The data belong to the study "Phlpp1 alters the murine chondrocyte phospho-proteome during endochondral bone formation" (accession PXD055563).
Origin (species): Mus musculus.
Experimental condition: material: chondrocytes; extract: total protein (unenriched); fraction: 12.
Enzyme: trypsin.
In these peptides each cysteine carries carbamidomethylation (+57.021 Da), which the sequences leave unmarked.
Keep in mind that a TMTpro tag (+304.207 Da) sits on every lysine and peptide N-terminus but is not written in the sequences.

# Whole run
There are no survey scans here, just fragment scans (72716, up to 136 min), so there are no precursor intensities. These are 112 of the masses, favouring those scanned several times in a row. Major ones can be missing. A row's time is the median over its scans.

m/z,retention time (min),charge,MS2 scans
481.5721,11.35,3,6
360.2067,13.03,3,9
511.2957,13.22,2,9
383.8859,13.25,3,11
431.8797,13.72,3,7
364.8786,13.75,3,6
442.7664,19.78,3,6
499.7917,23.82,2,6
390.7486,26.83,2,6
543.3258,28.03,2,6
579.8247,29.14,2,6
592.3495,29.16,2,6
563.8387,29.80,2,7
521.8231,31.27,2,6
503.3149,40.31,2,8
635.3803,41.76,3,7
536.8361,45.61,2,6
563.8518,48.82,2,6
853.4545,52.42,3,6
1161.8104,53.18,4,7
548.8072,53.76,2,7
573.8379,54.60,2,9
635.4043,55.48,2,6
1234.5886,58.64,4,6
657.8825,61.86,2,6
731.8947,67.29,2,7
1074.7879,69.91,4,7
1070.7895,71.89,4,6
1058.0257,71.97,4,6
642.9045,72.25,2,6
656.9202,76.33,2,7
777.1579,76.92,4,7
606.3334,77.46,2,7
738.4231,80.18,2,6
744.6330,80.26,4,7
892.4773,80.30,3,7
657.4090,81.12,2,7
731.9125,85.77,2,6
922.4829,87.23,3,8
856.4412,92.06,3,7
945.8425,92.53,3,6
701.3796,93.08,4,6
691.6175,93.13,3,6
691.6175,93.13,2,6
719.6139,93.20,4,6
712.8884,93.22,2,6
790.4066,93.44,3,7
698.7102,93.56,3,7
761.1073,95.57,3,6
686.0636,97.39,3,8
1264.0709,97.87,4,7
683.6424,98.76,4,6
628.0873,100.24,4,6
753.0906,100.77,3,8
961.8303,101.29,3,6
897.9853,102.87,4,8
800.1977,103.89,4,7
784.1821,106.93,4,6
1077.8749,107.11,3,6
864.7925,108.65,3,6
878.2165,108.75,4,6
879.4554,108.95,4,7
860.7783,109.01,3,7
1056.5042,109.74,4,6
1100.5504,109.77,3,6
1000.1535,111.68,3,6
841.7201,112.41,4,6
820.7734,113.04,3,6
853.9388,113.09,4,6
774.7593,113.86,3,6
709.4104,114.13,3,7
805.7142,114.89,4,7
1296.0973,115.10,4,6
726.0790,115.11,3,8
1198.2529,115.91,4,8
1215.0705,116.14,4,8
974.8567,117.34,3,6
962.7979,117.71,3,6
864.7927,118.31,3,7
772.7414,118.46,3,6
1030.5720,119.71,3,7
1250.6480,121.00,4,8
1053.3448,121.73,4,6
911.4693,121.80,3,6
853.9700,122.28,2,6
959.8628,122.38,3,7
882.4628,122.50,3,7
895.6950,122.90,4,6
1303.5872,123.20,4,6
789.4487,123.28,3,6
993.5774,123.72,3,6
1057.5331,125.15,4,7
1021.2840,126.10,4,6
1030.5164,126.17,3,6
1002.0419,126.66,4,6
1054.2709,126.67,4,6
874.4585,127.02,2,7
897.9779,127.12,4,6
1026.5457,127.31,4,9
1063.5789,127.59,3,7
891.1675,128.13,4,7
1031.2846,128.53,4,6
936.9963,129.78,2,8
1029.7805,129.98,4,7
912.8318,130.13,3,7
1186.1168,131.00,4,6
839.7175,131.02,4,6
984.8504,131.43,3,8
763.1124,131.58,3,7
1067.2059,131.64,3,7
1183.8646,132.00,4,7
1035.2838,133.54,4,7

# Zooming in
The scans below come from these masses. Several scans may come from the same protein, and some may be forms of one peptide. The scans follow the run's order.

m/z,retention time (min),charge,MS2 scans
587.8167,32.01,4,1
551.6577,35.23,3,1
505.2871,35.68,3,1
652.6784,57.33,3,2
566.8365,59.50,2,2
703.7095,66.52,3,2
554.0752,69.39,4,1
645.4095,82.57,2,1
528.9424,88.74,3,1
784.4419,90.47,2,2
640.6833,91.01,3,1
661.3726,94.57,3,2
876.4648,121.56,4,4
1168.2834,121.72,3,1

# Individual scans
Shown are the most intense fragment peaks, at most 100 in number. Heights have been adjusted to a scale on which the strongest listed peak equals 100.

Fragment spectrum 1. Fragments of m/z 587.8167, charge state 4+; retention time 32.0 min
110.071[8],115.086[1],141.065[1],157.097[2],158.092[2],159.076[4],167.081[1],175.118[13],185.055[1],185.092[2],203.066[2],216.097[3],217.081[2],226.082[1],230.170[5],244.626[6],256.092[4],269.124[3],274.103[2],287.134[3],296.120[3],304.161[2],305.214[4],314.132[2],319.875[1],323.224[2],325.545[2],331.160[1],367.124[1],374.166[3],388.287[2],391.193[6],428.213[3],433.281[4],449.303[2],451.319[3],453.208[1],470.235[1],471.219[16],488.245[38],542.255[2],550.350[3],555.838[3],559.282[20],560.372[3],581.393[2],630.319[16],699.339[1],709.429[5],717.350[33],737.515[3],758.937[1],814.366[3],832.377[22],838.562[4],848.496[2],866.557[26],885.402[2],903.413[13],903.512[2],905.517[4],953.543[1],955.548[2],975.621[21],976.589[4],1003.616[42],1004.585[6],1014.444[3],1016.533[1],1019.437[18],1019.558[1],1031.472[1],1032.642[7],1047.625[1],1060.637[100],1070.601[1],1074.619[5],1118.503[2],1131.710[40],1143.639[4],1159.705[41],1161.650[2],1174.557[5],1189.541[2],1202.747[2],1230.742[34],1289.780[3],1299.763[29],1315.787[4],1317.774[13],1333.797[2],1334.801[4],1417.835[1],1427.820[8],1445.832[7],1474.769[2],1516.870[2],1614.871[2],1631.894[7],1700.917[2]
Matched peaks: 175.118 y1+; 304.161 y2+; 391.193 y3+; 488.245 y4+; 244.626 y4++; 559.282 y5+; 630.319 y6+; 717.350 y7+; 832.377 y8+; 903.413 y9+; 1031.472 y10+; 1118.503 y11+; 1189.541 y12+; 737.515 b1+; 866.557 b2+; 1003.616 b3+; 1060.637 b4+; 1159.705 b5+; 1230.742 b6+; 1317.774 b7+; 1445.832 b8+; 1516.870 b9+; 758.937 b9++; 1631.894 b10+; 158.092 y1-NH3+; 287.134 y2-NH3+; 374.166 y3-NH3+; 470.235 y4-H2O+; 471.219 y4-NH3+; 542.255 y5-NH3+; 699.339 y7-H2O+; 814.366 y8-H2O+; 885.402 y9-H2O+; 1014.444 y10-NH3+; 1299.763 b7-H2O+; 1427.820 b8-H2O+; 1614.871 b10-NH3+; 1700.917 b11-H2O+; 838.562 a2+; 975.621 a3+; 1032.642 a4+; 1131.710 a5+; 1202.747 a6+; 1289.780 a7+; 1417.835 a8+; 141.065 int AS-H2O; 157.097 int GV; 159.076 int AS; 167.081 int PS-H2O; 185.055 int DS-H2O; 185.092 int PS; 203.066 int DS; 216.097 int SQ; 217.081 int SE; 256.092 int ADS-H2O; 274.103 int ADS; 314.132 int PSE; 110.071 imm H; 305.214 intact tag
ID: KEHGVASQADSAAPSER (prob. 0.99)
Protein: DnaJ homolog subfamily C member 2 (Dnajc2, P54103)

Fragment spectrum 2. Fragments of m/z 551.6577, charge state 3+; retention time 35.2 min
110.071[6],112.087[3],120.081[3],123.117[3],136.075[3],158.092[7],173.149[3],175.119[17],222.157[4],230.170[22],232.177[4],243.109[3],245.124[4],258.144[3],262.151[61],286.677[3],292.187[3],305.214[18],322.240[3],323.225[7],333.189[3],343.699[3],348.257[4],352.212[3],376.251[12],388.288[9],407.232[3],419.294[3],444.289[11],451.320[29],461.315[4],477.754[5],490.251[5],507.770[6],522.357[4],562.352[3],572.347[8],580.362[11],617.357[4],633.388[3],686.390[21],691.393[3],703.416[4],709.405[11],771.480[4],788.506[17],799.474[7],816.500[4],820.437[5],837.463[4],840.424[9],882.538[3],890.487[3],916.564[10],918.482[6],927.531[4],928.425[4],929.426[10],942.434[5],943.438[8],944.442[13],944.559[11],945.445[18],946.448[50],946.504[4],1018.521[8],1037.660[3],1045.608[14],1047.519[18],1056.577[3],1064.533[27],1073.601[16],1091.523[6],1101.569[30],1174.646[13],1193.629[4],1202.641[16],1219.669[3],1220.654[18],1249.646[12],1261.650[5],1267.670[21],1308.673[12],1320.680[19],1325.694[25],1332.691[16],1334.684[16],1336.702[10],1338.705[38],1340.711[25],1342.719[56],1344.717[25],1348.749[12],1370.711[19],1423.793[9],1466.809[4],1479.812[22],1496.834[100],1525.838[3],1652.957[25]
Matched peaks: 451.320 y1+; 580.362 y2+; 709.405 y3+; 837.463 y4+; 461.315 b1+; 703.416 b3+; 352.212 b3++; 816.500 b4+; 944.559 b5+; 1073.601 b6+; 1202.641 b7+; 562.352 y2-H2O+; 691.393 y3-H2O+; 820.437 y4-NH3+; 1174.646 y7-H2O+; 572.347 b2-NH3+; 286.677 b2-NH3++; 686.390 b3-NH3+; 343.699 b3-NH3++; 799.474 b4-NH3+; 927.531 b5-NH3+; 1056.577 b6-NH3+; 788.506 a4+; 916.564 a5+; 1045.608 a6+; 1652.957 precursor+; 112.087 imm R-NH3; 305.214 intact tag
ID: RQNLQEEK (prob. 0.99)
Protein: FAS-associated factor 2 (Faf2, Q3TDN2)

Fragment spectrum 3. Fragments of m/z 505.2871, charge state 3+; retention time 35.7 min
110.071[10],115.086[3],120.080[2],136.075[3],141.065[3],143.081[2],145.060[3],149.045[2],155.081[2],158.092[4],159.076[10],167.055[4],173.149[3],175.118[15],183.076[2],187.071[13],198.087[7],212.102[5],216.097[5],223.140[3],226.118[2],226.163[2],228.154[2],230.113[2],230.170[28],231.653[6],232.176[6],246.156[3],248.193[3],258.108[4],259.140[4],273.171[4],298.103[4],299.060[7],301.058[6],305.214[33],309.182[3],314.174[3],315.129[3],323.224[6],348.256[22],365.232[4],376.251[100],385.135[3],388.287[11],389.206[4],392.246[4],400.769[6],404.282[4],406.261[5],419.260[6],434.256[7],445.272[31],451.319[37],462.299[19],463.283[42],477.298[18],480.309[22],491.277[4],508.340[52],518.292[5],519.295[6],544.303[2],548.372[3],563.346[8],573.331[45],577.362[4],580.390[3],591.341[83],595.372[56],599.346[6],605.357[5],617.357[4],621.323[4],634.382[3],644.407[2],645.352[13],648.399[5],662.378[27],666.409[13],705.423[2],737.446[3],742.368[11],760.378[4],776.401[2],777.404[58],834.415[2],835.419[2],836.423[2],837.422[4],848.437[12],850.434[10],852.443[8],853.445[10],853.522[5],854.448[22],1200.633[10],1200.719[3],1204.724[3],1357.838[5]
Matched peaks: 451.319 y1+; 226.163 y1++; 508.340 y2+; 595.372 y3+; 666.409 y4+; 737.446 y5+; 376.251 b1+; 463.283 b2+; 591.341 b3+; 662.378 b4+; 777.404 b5+; 848.437 b6+; 577.362 y3-H2O+; 648.399 y4-H2O+; 445.272 b2-H2O+; 573.331 b3-H2O+; 645.352 b4-NH3+; 760.378 b5-NH3+; 348.256 a1+; 563.346 a3+; 634.382 a4+; 115.086 int AA-CO; 141.065 int AS-H2O; 143.081 int AA; 145.060 int SG; 159.076 int AS; 187.071 int AD; 198.087 int SQ-H2O; 212.102 int AAS-H2O; 216.097 int SQ; 230.113 int AAS; 258.108 int ADA; 315.129 int QAD; 305.214 intact tag
ID: ASQADAASGK (prob. 0.99)
Protein: D-beta-hydroxybutyrate dehydrogenase, mitochondrial (Bdh1, Q80XN0)

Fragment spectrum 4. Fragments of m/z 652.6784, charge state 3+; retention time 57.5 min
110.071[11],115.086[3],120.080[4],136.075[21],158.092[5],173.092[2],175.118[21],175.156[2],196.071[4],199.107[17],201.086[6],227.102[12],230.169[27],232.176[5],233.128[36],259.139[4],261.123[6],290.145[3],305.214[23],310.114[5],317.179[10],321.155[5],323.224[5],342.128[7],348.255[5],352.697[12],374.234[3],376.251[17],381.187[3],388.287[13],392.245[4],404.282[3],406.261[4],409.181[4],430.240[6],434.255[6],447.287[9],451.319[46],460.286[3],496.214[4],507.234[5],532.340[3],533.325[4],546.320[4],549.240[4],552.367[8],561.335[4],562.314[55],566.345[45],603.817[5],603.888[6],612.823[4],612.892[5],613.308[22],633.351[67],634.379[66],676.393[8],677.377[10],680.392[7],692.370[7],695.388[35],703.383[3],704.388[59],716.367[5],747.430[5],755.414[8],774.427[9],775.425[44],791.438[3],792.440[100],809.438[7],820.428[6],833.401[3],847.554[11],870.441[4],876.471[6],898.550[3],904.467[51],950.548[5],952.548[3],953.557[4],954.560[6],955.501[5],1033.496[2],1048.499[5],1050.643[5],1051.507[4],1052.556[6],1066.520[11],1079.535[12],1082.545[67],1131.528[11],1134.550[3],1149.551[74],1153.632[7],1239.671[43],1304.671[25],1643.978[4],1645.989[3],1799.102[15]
Matched peaks: 451.319 y1+; 566.345 y2+; 695.388 y3+; 792.440 y4+; 955.501 y5+; 1052.556 y6+; 376.251 b1+; 447.287 b2+; 562.314 b3+; 633.351 b4+; 704.388 b5+; 775.425 b6+; 904.467 b7+; 677.377 y3-H2O+; 774.427 y4-H2O+; 348.255 a1+; 676.393 a5+; 747.430 a6+; 876.471 a7+; 173.092 int AE-CO; 199.107 int EP-CO; 201.086 int AE; 227.102 int EP; 233.128 int PY-CO; 261.123 int PY; 342.128 int PED; 136.075 imm Y; 305.214 intact tag
ID: AADAAAEPYPEDK (prob. 0.99)
Protein: Calcium uptake protein 1, mitochondrial (Micu1, Q8VCX5)

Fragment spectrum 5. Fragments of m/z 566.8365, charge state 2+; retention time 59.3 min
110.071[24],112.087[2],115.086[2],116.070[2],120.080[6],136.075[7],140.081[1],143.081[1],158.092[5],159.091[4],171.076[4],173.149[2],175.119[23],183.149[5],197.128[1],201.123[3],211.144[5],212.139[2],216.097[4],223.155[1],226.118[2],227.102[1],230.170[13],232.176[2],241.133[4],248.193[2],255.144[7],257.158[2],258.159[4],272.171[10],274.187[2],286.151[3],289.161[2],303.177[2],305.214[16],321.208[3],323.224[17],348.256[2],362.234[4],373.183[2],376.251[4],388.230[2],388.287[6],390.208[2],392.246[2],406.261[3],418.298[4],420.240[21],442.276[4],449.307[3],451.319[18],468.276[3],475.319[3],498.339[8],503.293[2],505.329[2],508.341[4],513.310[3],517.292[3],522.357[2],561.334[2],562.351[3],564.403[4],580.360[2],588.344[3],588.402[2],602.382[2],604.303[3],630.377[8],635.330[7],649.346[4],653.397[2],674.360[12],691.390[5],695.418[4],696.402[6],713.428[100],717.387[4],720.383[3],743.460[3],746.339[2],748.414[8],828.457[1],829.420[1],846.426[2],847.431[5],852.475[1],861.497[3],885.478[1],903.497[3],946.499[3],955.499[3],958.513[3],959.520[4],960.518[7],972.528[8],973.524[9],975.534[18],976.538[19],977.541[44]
Matched peaks: 175.119 y1+; 303.177 y2+; 390.208 y3+; 503.293 y4+; 713.428 y6+; 420.240 b1+; 517.292 b2+; 630.377 b3+; 743.460 b4+; 158.092 y1-NH3+; 286.151 y2-NH3+; 373.183 y3-NH3+; 695.418 y6-H2O+; 696.402 y6-NH3+; 392.246 a1+; 602.382 a3+; 112.087 imm R-NH3; 305.214 intact tag
ID: DPLLSQR (prob. 0.85)
Protein: Nucleolar protein 12 (Nol12, Q8BG17)

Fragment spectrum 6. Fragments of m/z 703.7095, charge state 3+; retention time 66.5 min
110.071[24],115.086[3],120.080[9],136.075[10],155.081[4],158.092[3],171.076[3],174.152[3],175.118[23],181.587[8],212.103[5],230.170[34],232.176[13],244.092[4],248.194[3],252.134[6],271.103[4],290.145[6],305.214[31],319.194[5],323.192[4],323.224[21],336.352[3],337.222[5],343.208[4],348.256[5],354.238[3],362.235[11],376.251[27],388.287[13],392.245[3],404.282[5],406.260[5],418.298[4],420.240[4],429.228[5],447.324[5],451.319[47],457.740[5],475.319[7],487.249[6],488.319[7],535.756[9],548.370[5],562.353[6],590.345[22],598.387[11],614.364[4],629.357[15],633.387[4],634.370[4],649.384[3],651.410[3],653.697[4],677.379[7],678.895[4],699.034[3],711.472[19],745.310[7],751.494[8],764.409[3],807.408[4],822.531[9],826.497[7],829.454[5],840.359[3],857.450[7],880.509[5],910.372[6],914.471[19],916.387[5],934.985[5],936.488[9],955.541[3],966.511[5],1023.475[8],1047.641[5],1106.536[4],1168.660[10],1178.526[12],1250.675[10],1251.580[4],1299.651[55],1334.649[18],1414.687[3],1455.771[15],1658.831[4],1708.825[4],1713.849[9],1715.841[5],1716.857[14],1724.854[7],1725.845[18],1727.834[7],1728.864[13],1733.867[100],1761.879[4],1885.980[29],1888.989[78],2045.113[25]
Matched peaks: 451.319 y1+; 598.387 y2+; 711.472 y3+; 826.497 y4+; 955.541 y5+; 1733.867 y12+; 376.251 b1+; 475.319 b2+; 590.345 b3+; 677.379 b4+; 764.409 b5+; 1455.771 y10-CH4SO+; 1334.649 b10-CH4SO+; 348.256 a1+; 447.324 a2+; 562.353 a3+; 649.384 a4+; 120.080 imm F; 305.214 intact tag
ID: AVDSSSM(ox)REDLFK (prob. 0.99)
Protein: Transcription elongation regulator 1 (Tcerg1, Q8CGF7)

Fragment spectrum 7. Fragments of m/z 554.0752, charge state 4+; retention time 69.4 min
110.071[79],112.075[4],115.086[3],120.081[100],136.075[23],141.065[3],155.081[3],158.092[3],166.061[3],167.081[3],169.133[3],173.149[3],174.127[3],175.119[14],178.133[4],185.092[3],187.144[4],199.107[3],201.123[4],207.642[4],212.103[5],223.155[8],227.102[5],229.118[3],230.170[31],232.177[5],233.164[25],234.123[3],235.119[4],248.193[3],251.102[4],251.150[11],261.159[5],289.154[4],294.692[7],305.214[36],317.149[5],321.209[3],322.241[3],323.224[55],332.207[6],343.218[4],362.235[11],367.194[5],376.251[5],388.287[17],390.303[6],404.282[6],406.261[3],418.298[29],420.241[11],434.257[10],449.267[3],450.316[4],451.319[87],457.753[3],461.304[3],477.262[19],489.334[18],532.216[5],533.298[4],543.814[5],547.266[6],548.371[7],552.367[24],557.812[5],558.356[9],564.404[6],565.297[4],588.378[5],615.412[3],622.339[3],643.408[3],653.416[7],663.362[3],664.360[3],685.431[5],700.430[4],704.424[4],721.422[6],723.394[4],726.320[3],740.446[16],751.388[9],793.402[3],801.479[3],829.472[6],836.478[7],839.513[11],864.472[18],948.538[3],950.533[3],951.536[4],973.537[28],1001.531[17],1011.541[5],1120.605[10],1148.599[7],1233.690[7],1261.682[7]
Matched peaks: 451.319 y1+; 552.367 y2+; 653.416 y3+; 740.446 y4+; 839.513 y5+; 418.298 b1+; 1011.541 b7+; 1261.682 b9+; 622.339 b9-H2O++; 390.303 a1+; 1233.690 a9+; 110.071 imm H; 120.081 imm F; 305.214 intact tag
ID: LFSGSNTLHLVSTTK (prob. 0.99)
Protein: Apolipoprotein B-100 (Apob, E9Q414)

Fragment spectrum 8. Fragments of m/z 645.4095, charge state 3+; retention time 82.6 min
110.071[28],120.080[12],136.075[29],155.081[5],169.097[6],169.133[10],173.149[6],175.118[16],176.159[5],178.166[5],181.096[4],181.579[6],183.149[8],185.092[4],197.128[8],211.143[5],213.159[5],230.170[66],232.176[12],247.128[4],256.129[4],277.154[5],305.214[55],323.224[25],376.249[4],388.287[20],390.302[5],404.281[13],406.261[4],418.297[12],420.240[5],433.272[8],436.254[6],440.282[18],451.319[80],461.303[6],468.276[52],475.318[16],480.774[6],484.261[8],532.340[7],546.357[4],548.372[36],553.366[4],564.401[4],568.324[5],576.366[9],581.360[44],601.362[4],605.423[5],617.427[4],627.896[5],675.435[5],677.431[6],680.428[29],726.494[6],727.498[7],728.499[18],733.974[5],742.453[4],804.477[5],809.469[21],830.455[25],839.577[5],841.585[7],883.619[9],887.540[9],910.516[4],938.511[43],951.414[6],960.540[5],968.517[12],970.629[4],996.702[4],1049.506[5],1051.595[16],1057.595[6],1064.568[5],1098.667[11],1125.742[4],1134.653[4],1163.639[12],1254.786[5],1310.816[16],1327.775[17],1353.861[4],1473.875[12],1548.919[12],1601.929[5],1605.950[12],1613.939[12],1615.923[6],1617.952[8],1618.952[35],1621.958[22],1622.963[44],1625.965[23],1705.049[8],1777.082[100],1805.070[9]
Matched peaks: 451.319 y1+; 883.619 y2+; 996.702 y3+; 1125.742 y4+; 1254.786 y5+; 627.896 y5++; 1353.861 y6+; 677.431 y6++; 733.974 y7++; 468.276 b1+; 581.360 b2+; 680.428 b3+; 809.469 b4+; 938.511 b5+; 1051.595 b6+; 742.453 b7++; 440.282 a1+; 553.366 a2+; 910.516 a5+; 675.435 int EIK; 804.477 int EEIK; 136.075 imm Y; 305.214 intact tag
ID: YLVEEIKK (prob. 0.99)
Protein: Cysteine sulfinic acid decarboxylase (Csad, Q9DBE0)

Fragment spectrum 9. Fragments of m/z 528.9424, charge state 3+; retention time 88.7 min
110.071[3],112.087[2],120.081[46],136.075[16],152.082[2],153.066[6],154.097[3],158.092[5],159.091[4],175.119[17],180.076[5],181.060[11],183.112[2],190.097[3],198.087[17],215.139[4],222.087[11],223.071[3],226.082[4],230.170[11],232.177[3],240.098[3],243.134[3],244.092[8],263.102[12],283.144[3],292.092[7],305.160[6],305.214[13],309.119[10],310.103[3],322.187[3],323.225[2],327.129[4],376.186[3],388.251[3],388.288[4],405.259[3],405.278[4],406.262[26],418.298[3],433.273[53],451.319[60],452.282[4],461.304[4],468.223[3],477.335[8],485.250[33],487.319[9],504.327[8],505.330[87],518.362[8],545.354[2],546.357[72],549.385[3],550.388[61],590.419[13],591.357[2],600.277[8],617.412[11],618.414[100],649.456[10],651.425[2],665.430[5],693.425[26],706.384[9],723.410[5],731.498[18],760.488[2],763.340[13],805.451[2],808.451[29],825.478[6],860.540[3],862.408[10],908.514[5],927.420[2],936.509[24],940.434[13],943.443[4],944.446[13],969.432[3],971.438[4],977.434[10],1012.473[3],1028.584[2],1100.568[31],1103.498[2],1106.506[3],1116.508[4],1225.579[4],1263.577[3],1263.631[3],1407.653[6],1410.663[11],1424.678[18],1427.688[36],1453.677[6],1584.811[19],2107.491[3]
Matched peaks: 175.119 y1+; 322.187 y2+; 485.250 y3+; 600.277 y4+; 763.340 y5+; 862.408 y6+; 977.434 y7+; 452.282 b1+; 723.410 b3+; 1100.568 b6+; 1263.631 b7+; 158.092 y1-NH3+; 305.160 y2-NH3+; 468.223 y3-NH3+; 1116.508 y8-NH3+; 591.357 b2-NH3+; 706.384 b3-NH3+; 805.451 b4-NH3+; 1584.811 precursor+; 112.087 imm R-NH3; 120.081 imm F; 136.075 imm Y; 305.214 intact tag
ID: FRDVYDYFR (prob. 0.99)
Protein: Protein farnesyltransferase/geranylgeranyltransferase type-1 subunit alpha (Fnta, Q61239)

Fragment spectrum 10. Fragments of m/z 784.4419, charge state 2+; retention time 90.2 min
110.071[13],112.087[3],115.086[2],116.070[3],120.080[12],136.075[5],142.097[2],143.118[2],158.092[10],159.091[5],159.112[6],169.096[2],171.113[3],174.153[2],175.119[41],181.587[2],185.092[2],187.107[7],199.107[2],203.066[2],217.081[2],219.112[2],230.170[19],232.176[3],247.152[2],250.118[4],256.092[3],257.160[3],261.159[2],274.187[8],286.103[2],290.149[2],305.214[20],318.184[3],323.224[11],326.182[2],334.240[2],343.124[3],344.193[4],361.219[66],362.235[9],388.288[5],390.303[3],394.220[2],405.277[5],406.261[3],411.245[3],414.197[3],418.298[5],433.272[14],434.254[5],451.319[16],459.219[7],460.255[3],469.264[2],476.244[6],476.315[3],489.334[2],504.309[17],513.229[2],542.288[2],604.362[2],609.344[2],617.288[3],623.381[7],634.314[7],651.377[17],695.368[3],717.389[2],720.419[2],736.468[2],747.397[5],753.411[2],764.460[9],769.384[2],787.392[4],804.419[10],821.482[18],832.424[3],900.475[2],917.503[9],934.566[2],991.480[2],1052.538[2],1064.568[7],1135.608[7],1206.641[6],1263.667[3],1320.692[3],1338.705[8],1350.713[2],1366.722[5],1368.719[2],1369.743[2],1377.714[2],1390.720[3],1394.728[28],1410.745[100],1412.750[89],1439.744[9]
Matched peaks: 175.119 y1+; 274.187 y2+; 361.219 y3+; 476.244 y4+; 634.314 y6+; 747.397 y7+; 804.419 y8+; 917.503 y9+; 1064.568 y10+; 1135.608 y11+; 1206.641 y12+; 362.235 b1+; 433.272 b2+; 504.309 b3+; 651.377 b4+; 764.460 b5+; 821.482 b6+; 934.566 b7+; 158.092 y1-NH3+; 257.160 y2-NH3+; 344.193 y3-NH3+; 459.219 y4-NH3+; 617.288 y6-NH3+; 787.392 y8-NH3+; 900.475 y9-NH3+; 334.240 a1+; 405.277 a2+; 476.315 a3+; 623.381 a4+; 736.468 a5+; 290.149 int AAF; 112.087 imm R-NH3; 120.080 imm F; 305.214 intact tag
ID: GAAFLGLGTDSVR (prob. 0.99)
Protein: Cysteine sulfinic acid decarboxylase (Csad, Q9DBE0)

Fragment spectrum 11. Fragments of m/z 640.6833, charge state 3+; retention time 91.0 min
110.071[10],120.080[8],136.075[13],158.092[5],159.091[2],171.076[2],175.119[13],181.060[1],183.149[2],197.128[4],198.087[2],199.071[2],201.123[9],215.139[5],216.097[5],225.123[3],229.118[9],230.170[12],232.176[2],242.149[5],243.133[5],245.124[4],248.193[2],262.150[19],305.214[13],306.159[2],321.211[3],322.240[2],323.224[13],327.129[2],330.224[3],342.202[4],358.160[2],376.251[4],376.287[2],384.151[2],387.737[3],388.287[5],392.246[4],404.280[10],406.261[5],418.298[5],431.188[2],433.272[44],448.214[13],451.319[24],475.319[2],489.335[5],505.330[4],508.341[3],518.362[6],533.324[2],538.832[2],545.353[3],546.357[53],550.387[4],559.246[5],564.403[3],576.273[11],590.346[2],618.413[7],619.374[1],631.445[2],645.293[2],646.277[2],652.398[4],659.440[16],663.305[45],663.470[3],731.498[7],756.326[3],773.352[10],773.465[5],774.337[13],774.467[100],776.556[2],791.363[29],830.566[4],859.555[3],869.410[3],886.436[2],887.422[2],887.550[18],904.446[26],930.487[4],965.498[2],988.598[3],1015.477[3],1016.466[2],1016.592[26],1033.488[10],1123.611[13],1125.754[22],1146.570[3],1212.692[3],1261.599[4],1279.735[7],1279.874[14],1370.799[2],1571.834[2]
Matched peaks: 175.119 y1+; 262.150 y2+; 448.214 y4+; 576.273 y5+; 663.305 y6+; 791.363 y7+; 904.446 y8+; 1033.488 y9+; 1146.570 y10+; 1261.599 y11+; 433.272 b1+; 546.357 b2+; 659.440 b3+; 774.467 b4+; 887.550 b5+; 1016.592 b6+; 158.092 y1-NH3+; 245.124 y2-NH3+; 431.188 y4-NH3+; 216.097 y4-NH3++; 559.246 y5-NH3+; 645.293 y6-H2O+; 646.277 y6-NH3+; 773.352 y7-H2O+; 774.337 y7-NH3+; 886.436 y8-H2O+; 887.422 y8-NH3+; 1015.477 y9-H2O+; 1016.466 y9-NH3+; 518.362 a2+; 631.445 a3+; 859.555 a5+; 988.598 a6+; 201.123 int LD-CO; 215.139 int LE-CO; 225.123 int LE-H2O; 229.118 int LD; 242.149 int LQ; 243.133 int LE; 342.202 int LLD; 358.160 int DLE; 305.214 intact tag
ID: QLLDLELQSQGESR (prob. 0.99)
Protein: Cysteine sulfinic acid decarboxylase (Csad, Q9DBE0)

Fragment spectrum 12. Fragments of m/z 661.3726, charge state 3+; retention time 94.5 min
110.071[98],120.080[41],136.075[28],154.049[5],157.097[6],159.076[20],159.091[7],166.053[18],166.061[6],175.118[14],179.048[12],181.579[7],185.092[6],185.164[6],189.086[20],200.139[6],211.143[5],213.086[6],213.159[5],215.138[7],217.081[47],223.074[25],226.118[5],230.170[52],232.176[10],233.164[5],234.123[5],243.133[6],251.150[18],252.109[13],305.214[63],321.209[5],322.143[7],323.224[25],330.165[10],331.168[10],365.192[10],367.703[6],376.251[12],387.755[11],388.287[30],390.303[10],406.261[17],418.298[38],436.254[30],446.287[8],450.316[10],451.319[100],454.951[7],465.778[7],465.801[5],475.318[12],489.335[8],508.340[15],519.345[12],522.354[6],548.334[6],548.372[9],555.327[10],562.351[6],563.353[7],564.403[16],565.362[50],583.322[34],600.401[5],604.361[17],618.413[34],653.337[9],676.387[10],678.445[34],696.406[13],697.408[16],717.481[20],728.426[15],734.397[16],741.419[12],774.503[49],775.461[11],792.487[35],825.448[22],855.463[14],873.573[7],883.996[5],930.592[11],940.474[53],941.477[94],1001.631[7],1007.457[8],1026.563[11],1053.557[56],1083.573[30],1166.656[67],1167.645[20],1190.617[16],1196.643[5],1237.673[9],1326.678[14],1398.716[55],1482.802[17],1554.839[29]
Matched peaks: 451.319 y1+; 565.362 y2+; 678.445 y3+; 792.487 y4+; 436.254 b1+; 583.322 b2+; 696.406 b3+; 825.448 b4+; 940.474 b5+; 1053.557 b6+; 1190.617 b7+; 548.334 y2-NH3+; 775.461 y4-NH3+; 555.327 a2+; 365.192 int LHN; 110.071 imm H; 120.080 imm F; 305.214 intact tag
ID: MFIEDLHNLNK (prob. 0.99)
Protein: Large ribosomal subunit protein mL51 (Mrpl51, Q9CPY1)

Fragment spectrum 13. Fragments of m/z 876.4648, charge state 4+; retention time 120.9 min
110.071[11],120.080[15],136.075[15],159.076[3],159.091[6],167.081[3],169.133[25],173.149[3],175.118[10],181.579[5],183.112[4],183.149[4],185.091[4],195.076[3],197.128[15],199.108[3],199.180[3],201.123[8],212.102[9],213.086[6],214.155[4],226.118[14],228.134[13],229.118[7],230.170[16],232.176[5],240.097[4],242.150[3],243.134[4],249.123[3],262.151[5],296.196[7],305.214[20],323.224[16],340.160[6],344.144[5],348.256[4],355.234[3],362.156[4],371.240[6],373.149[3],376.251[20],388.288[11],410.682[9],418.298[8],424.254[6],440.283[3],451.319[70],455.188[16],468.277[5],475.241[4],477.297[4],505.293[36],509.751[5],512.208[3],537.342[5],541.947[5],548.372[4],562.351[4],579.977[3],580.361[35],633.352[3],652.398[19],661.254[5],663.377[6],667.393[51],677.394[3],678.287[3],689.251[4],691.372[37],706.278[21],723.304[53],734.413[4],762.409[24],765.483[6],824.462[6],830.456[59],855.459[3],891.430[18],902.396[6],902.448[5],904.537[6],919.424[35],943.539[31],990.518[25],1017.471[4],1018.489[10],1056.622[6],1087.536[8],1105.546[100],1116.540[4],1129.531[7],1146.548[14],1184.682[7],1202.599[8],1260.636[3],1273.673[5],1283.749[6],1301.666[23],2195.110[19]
Matched peaks: 451.319 y1+; 580.361 y2+; 667.393 y3+; 830.456 y4+; 943.539 y5+; 1056.622 y6+; 1184.682 y7+; 1283.749 y8+; 376.251 b1+; 505.293 b2+; 691.372 b3+; 762.409 b4+; 990.518 b6+; 1105.546 b7+; 1202.599 b8+; 1301.666 b9+; 562.351 y2-H2O+; 1087.536 b7-H2O+; 348.256 a1+; 477.297 a2+; 663.377 a3+; 734.413 a4+; 1273.673 a9+; 169.133 int PV-CO; 185.091 int DP-CO; 197.128 int PV; 201.123 int DI-CO; 212.102 int PN; 213.086 int DP; 214.155 int QI-CO; 226.118 int PQ; 228.134 int VQ; 229.118 int DI; 242.150 int QI; 296.196 int PVV; 340.160 int PQN; 344.144 int DID; 355.234 int QII; 373.149 int WAD; 424.254 int PVVQ; 440.283 int VVQI; 455.188 int PQND; 512.208 int PQNDG; 537.342 int PVVQI; 136.075 imm Y; 159.091 imm W; 305.214 intact tag
ID: AEWADIDPVPQNDGPNPVVQIIYSEK (prob. 0.99)
Protein: Protein farnesyltransferase/geranylgeranyltransferase type-1 subunit alpha (Fnta, Q61239)

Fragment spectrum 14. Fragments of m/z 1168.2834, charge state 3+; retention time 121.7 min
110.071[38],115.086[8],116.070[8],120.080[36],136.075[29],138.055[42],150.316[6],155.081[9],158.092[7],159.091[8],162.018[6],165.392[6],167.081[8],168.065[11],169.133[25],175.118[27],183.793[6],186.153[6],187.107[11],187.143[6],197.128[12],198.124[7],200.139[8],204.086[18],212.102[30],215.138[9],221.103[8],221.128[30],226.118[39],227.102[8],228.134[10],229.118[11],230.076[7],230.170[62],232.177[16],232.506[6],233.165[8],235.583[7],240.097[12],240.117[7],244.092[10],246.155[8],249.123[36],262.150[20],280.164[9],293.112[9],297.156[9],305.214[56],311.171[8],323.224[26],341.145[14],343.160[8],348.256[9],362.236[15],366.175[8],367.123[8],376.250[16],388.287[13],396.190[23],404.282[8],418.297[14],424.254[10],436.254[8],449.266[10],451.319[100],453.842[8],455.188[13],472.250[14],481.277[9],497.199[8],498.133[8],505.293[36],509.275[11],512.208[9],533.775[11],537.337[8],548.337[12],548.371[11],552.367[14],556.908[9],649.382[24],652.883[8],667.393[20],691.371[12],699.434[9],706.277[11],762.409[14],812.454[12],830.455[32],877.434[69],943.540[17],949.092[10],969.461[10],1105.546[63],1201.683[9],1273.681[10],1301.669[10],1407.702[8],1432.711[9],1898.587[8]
Same neutral mass as scan 13, in a different charge state. Recurring here: that scan's b3+, b4+, b7+, b9+, y1+, y3+, y4+ and y5+.
Matched peaks: 451.319 y1+; 667.393 y3+; 830.455 y4+; 943.540 y5+; 376.250 b1+; 505.293 b2+; 691.371 b3+; 762.409 b4+; 877.434 b5+; 1105.546 b7+; 1301.669 b9+; 649.382 y3-H2O+; 348.256 a1+; 311.171 int NPV; 366.175 int GPNP; 424.254 int PVVQ; 455.188 int PQND; 512.208 int PQNDG; 537.337 int PVVQI; 136.075 imm Y; 159.091 imm W; 305.214 intact tag
ID: AEWADIDPVPQNDGPNPVVQIIYSEK (prob. 0.90)
Protein: Protein farnesyltransferase/geranylgeranyltransferase type-1 subunit alpha (Fnta, Q61239)

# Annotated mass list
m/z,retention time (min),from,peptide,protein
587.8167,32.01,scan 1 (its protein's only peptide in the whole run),KEHGVASQADSAAPSER,Dnajc2 (rests on one peptide)
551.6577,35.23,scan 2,RQNLQEEK,Faf2
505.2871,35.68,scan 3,ASQADAASGK,Bdh1
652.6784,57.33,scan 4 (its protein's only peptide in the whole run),AADAAAEPYPEDK,Micu1 (rests on one peptide)
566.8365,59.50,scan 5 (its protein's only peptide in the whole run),DPLLSQR,Nol12 (rests on one peptide)
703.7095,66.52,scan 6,AVDSSSM(ox)REDLFK,Tcerg1
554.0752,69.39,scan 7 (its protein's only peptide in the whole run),LFSGSNTLHLVSTTK,Apob (rests on one peptide)
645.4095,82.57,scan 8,YLVEEIKK,Csad
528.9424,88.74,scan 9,FRDVYDYFR,Fnta
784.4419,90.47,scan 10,GAAFLGLGTDSVR,Csad
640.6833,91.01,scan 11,QLLDLELQSQGESR,Csad
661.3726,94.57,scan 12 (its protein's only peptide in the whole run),MFIEDLHNLNK,Mrpl51 (rests on one peptide)
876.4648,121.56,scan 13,AEWADIDPVPQNDGPNPVVQIIYSEK,Fnta
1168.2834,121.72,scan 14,AEWADIDPVPQNDGPNPVVQIIYSEK,Fnta

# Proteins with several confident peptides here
- Scans 8, 10 and 11: 3 peptides of Cysteine sulfinic acid decarboxylase (Csad, Q9DBE0). These scans cover residues 54-67, 197-209 and 390-397 of its 493 residues.
- Scans 9, 13 and 14: 2 peptides of Protein farnesyltransferase/geranylgeranyltransferase type-1 subunit alpha (Fnta, Q61239). These scans cover residues 70-104 of its 377 residues.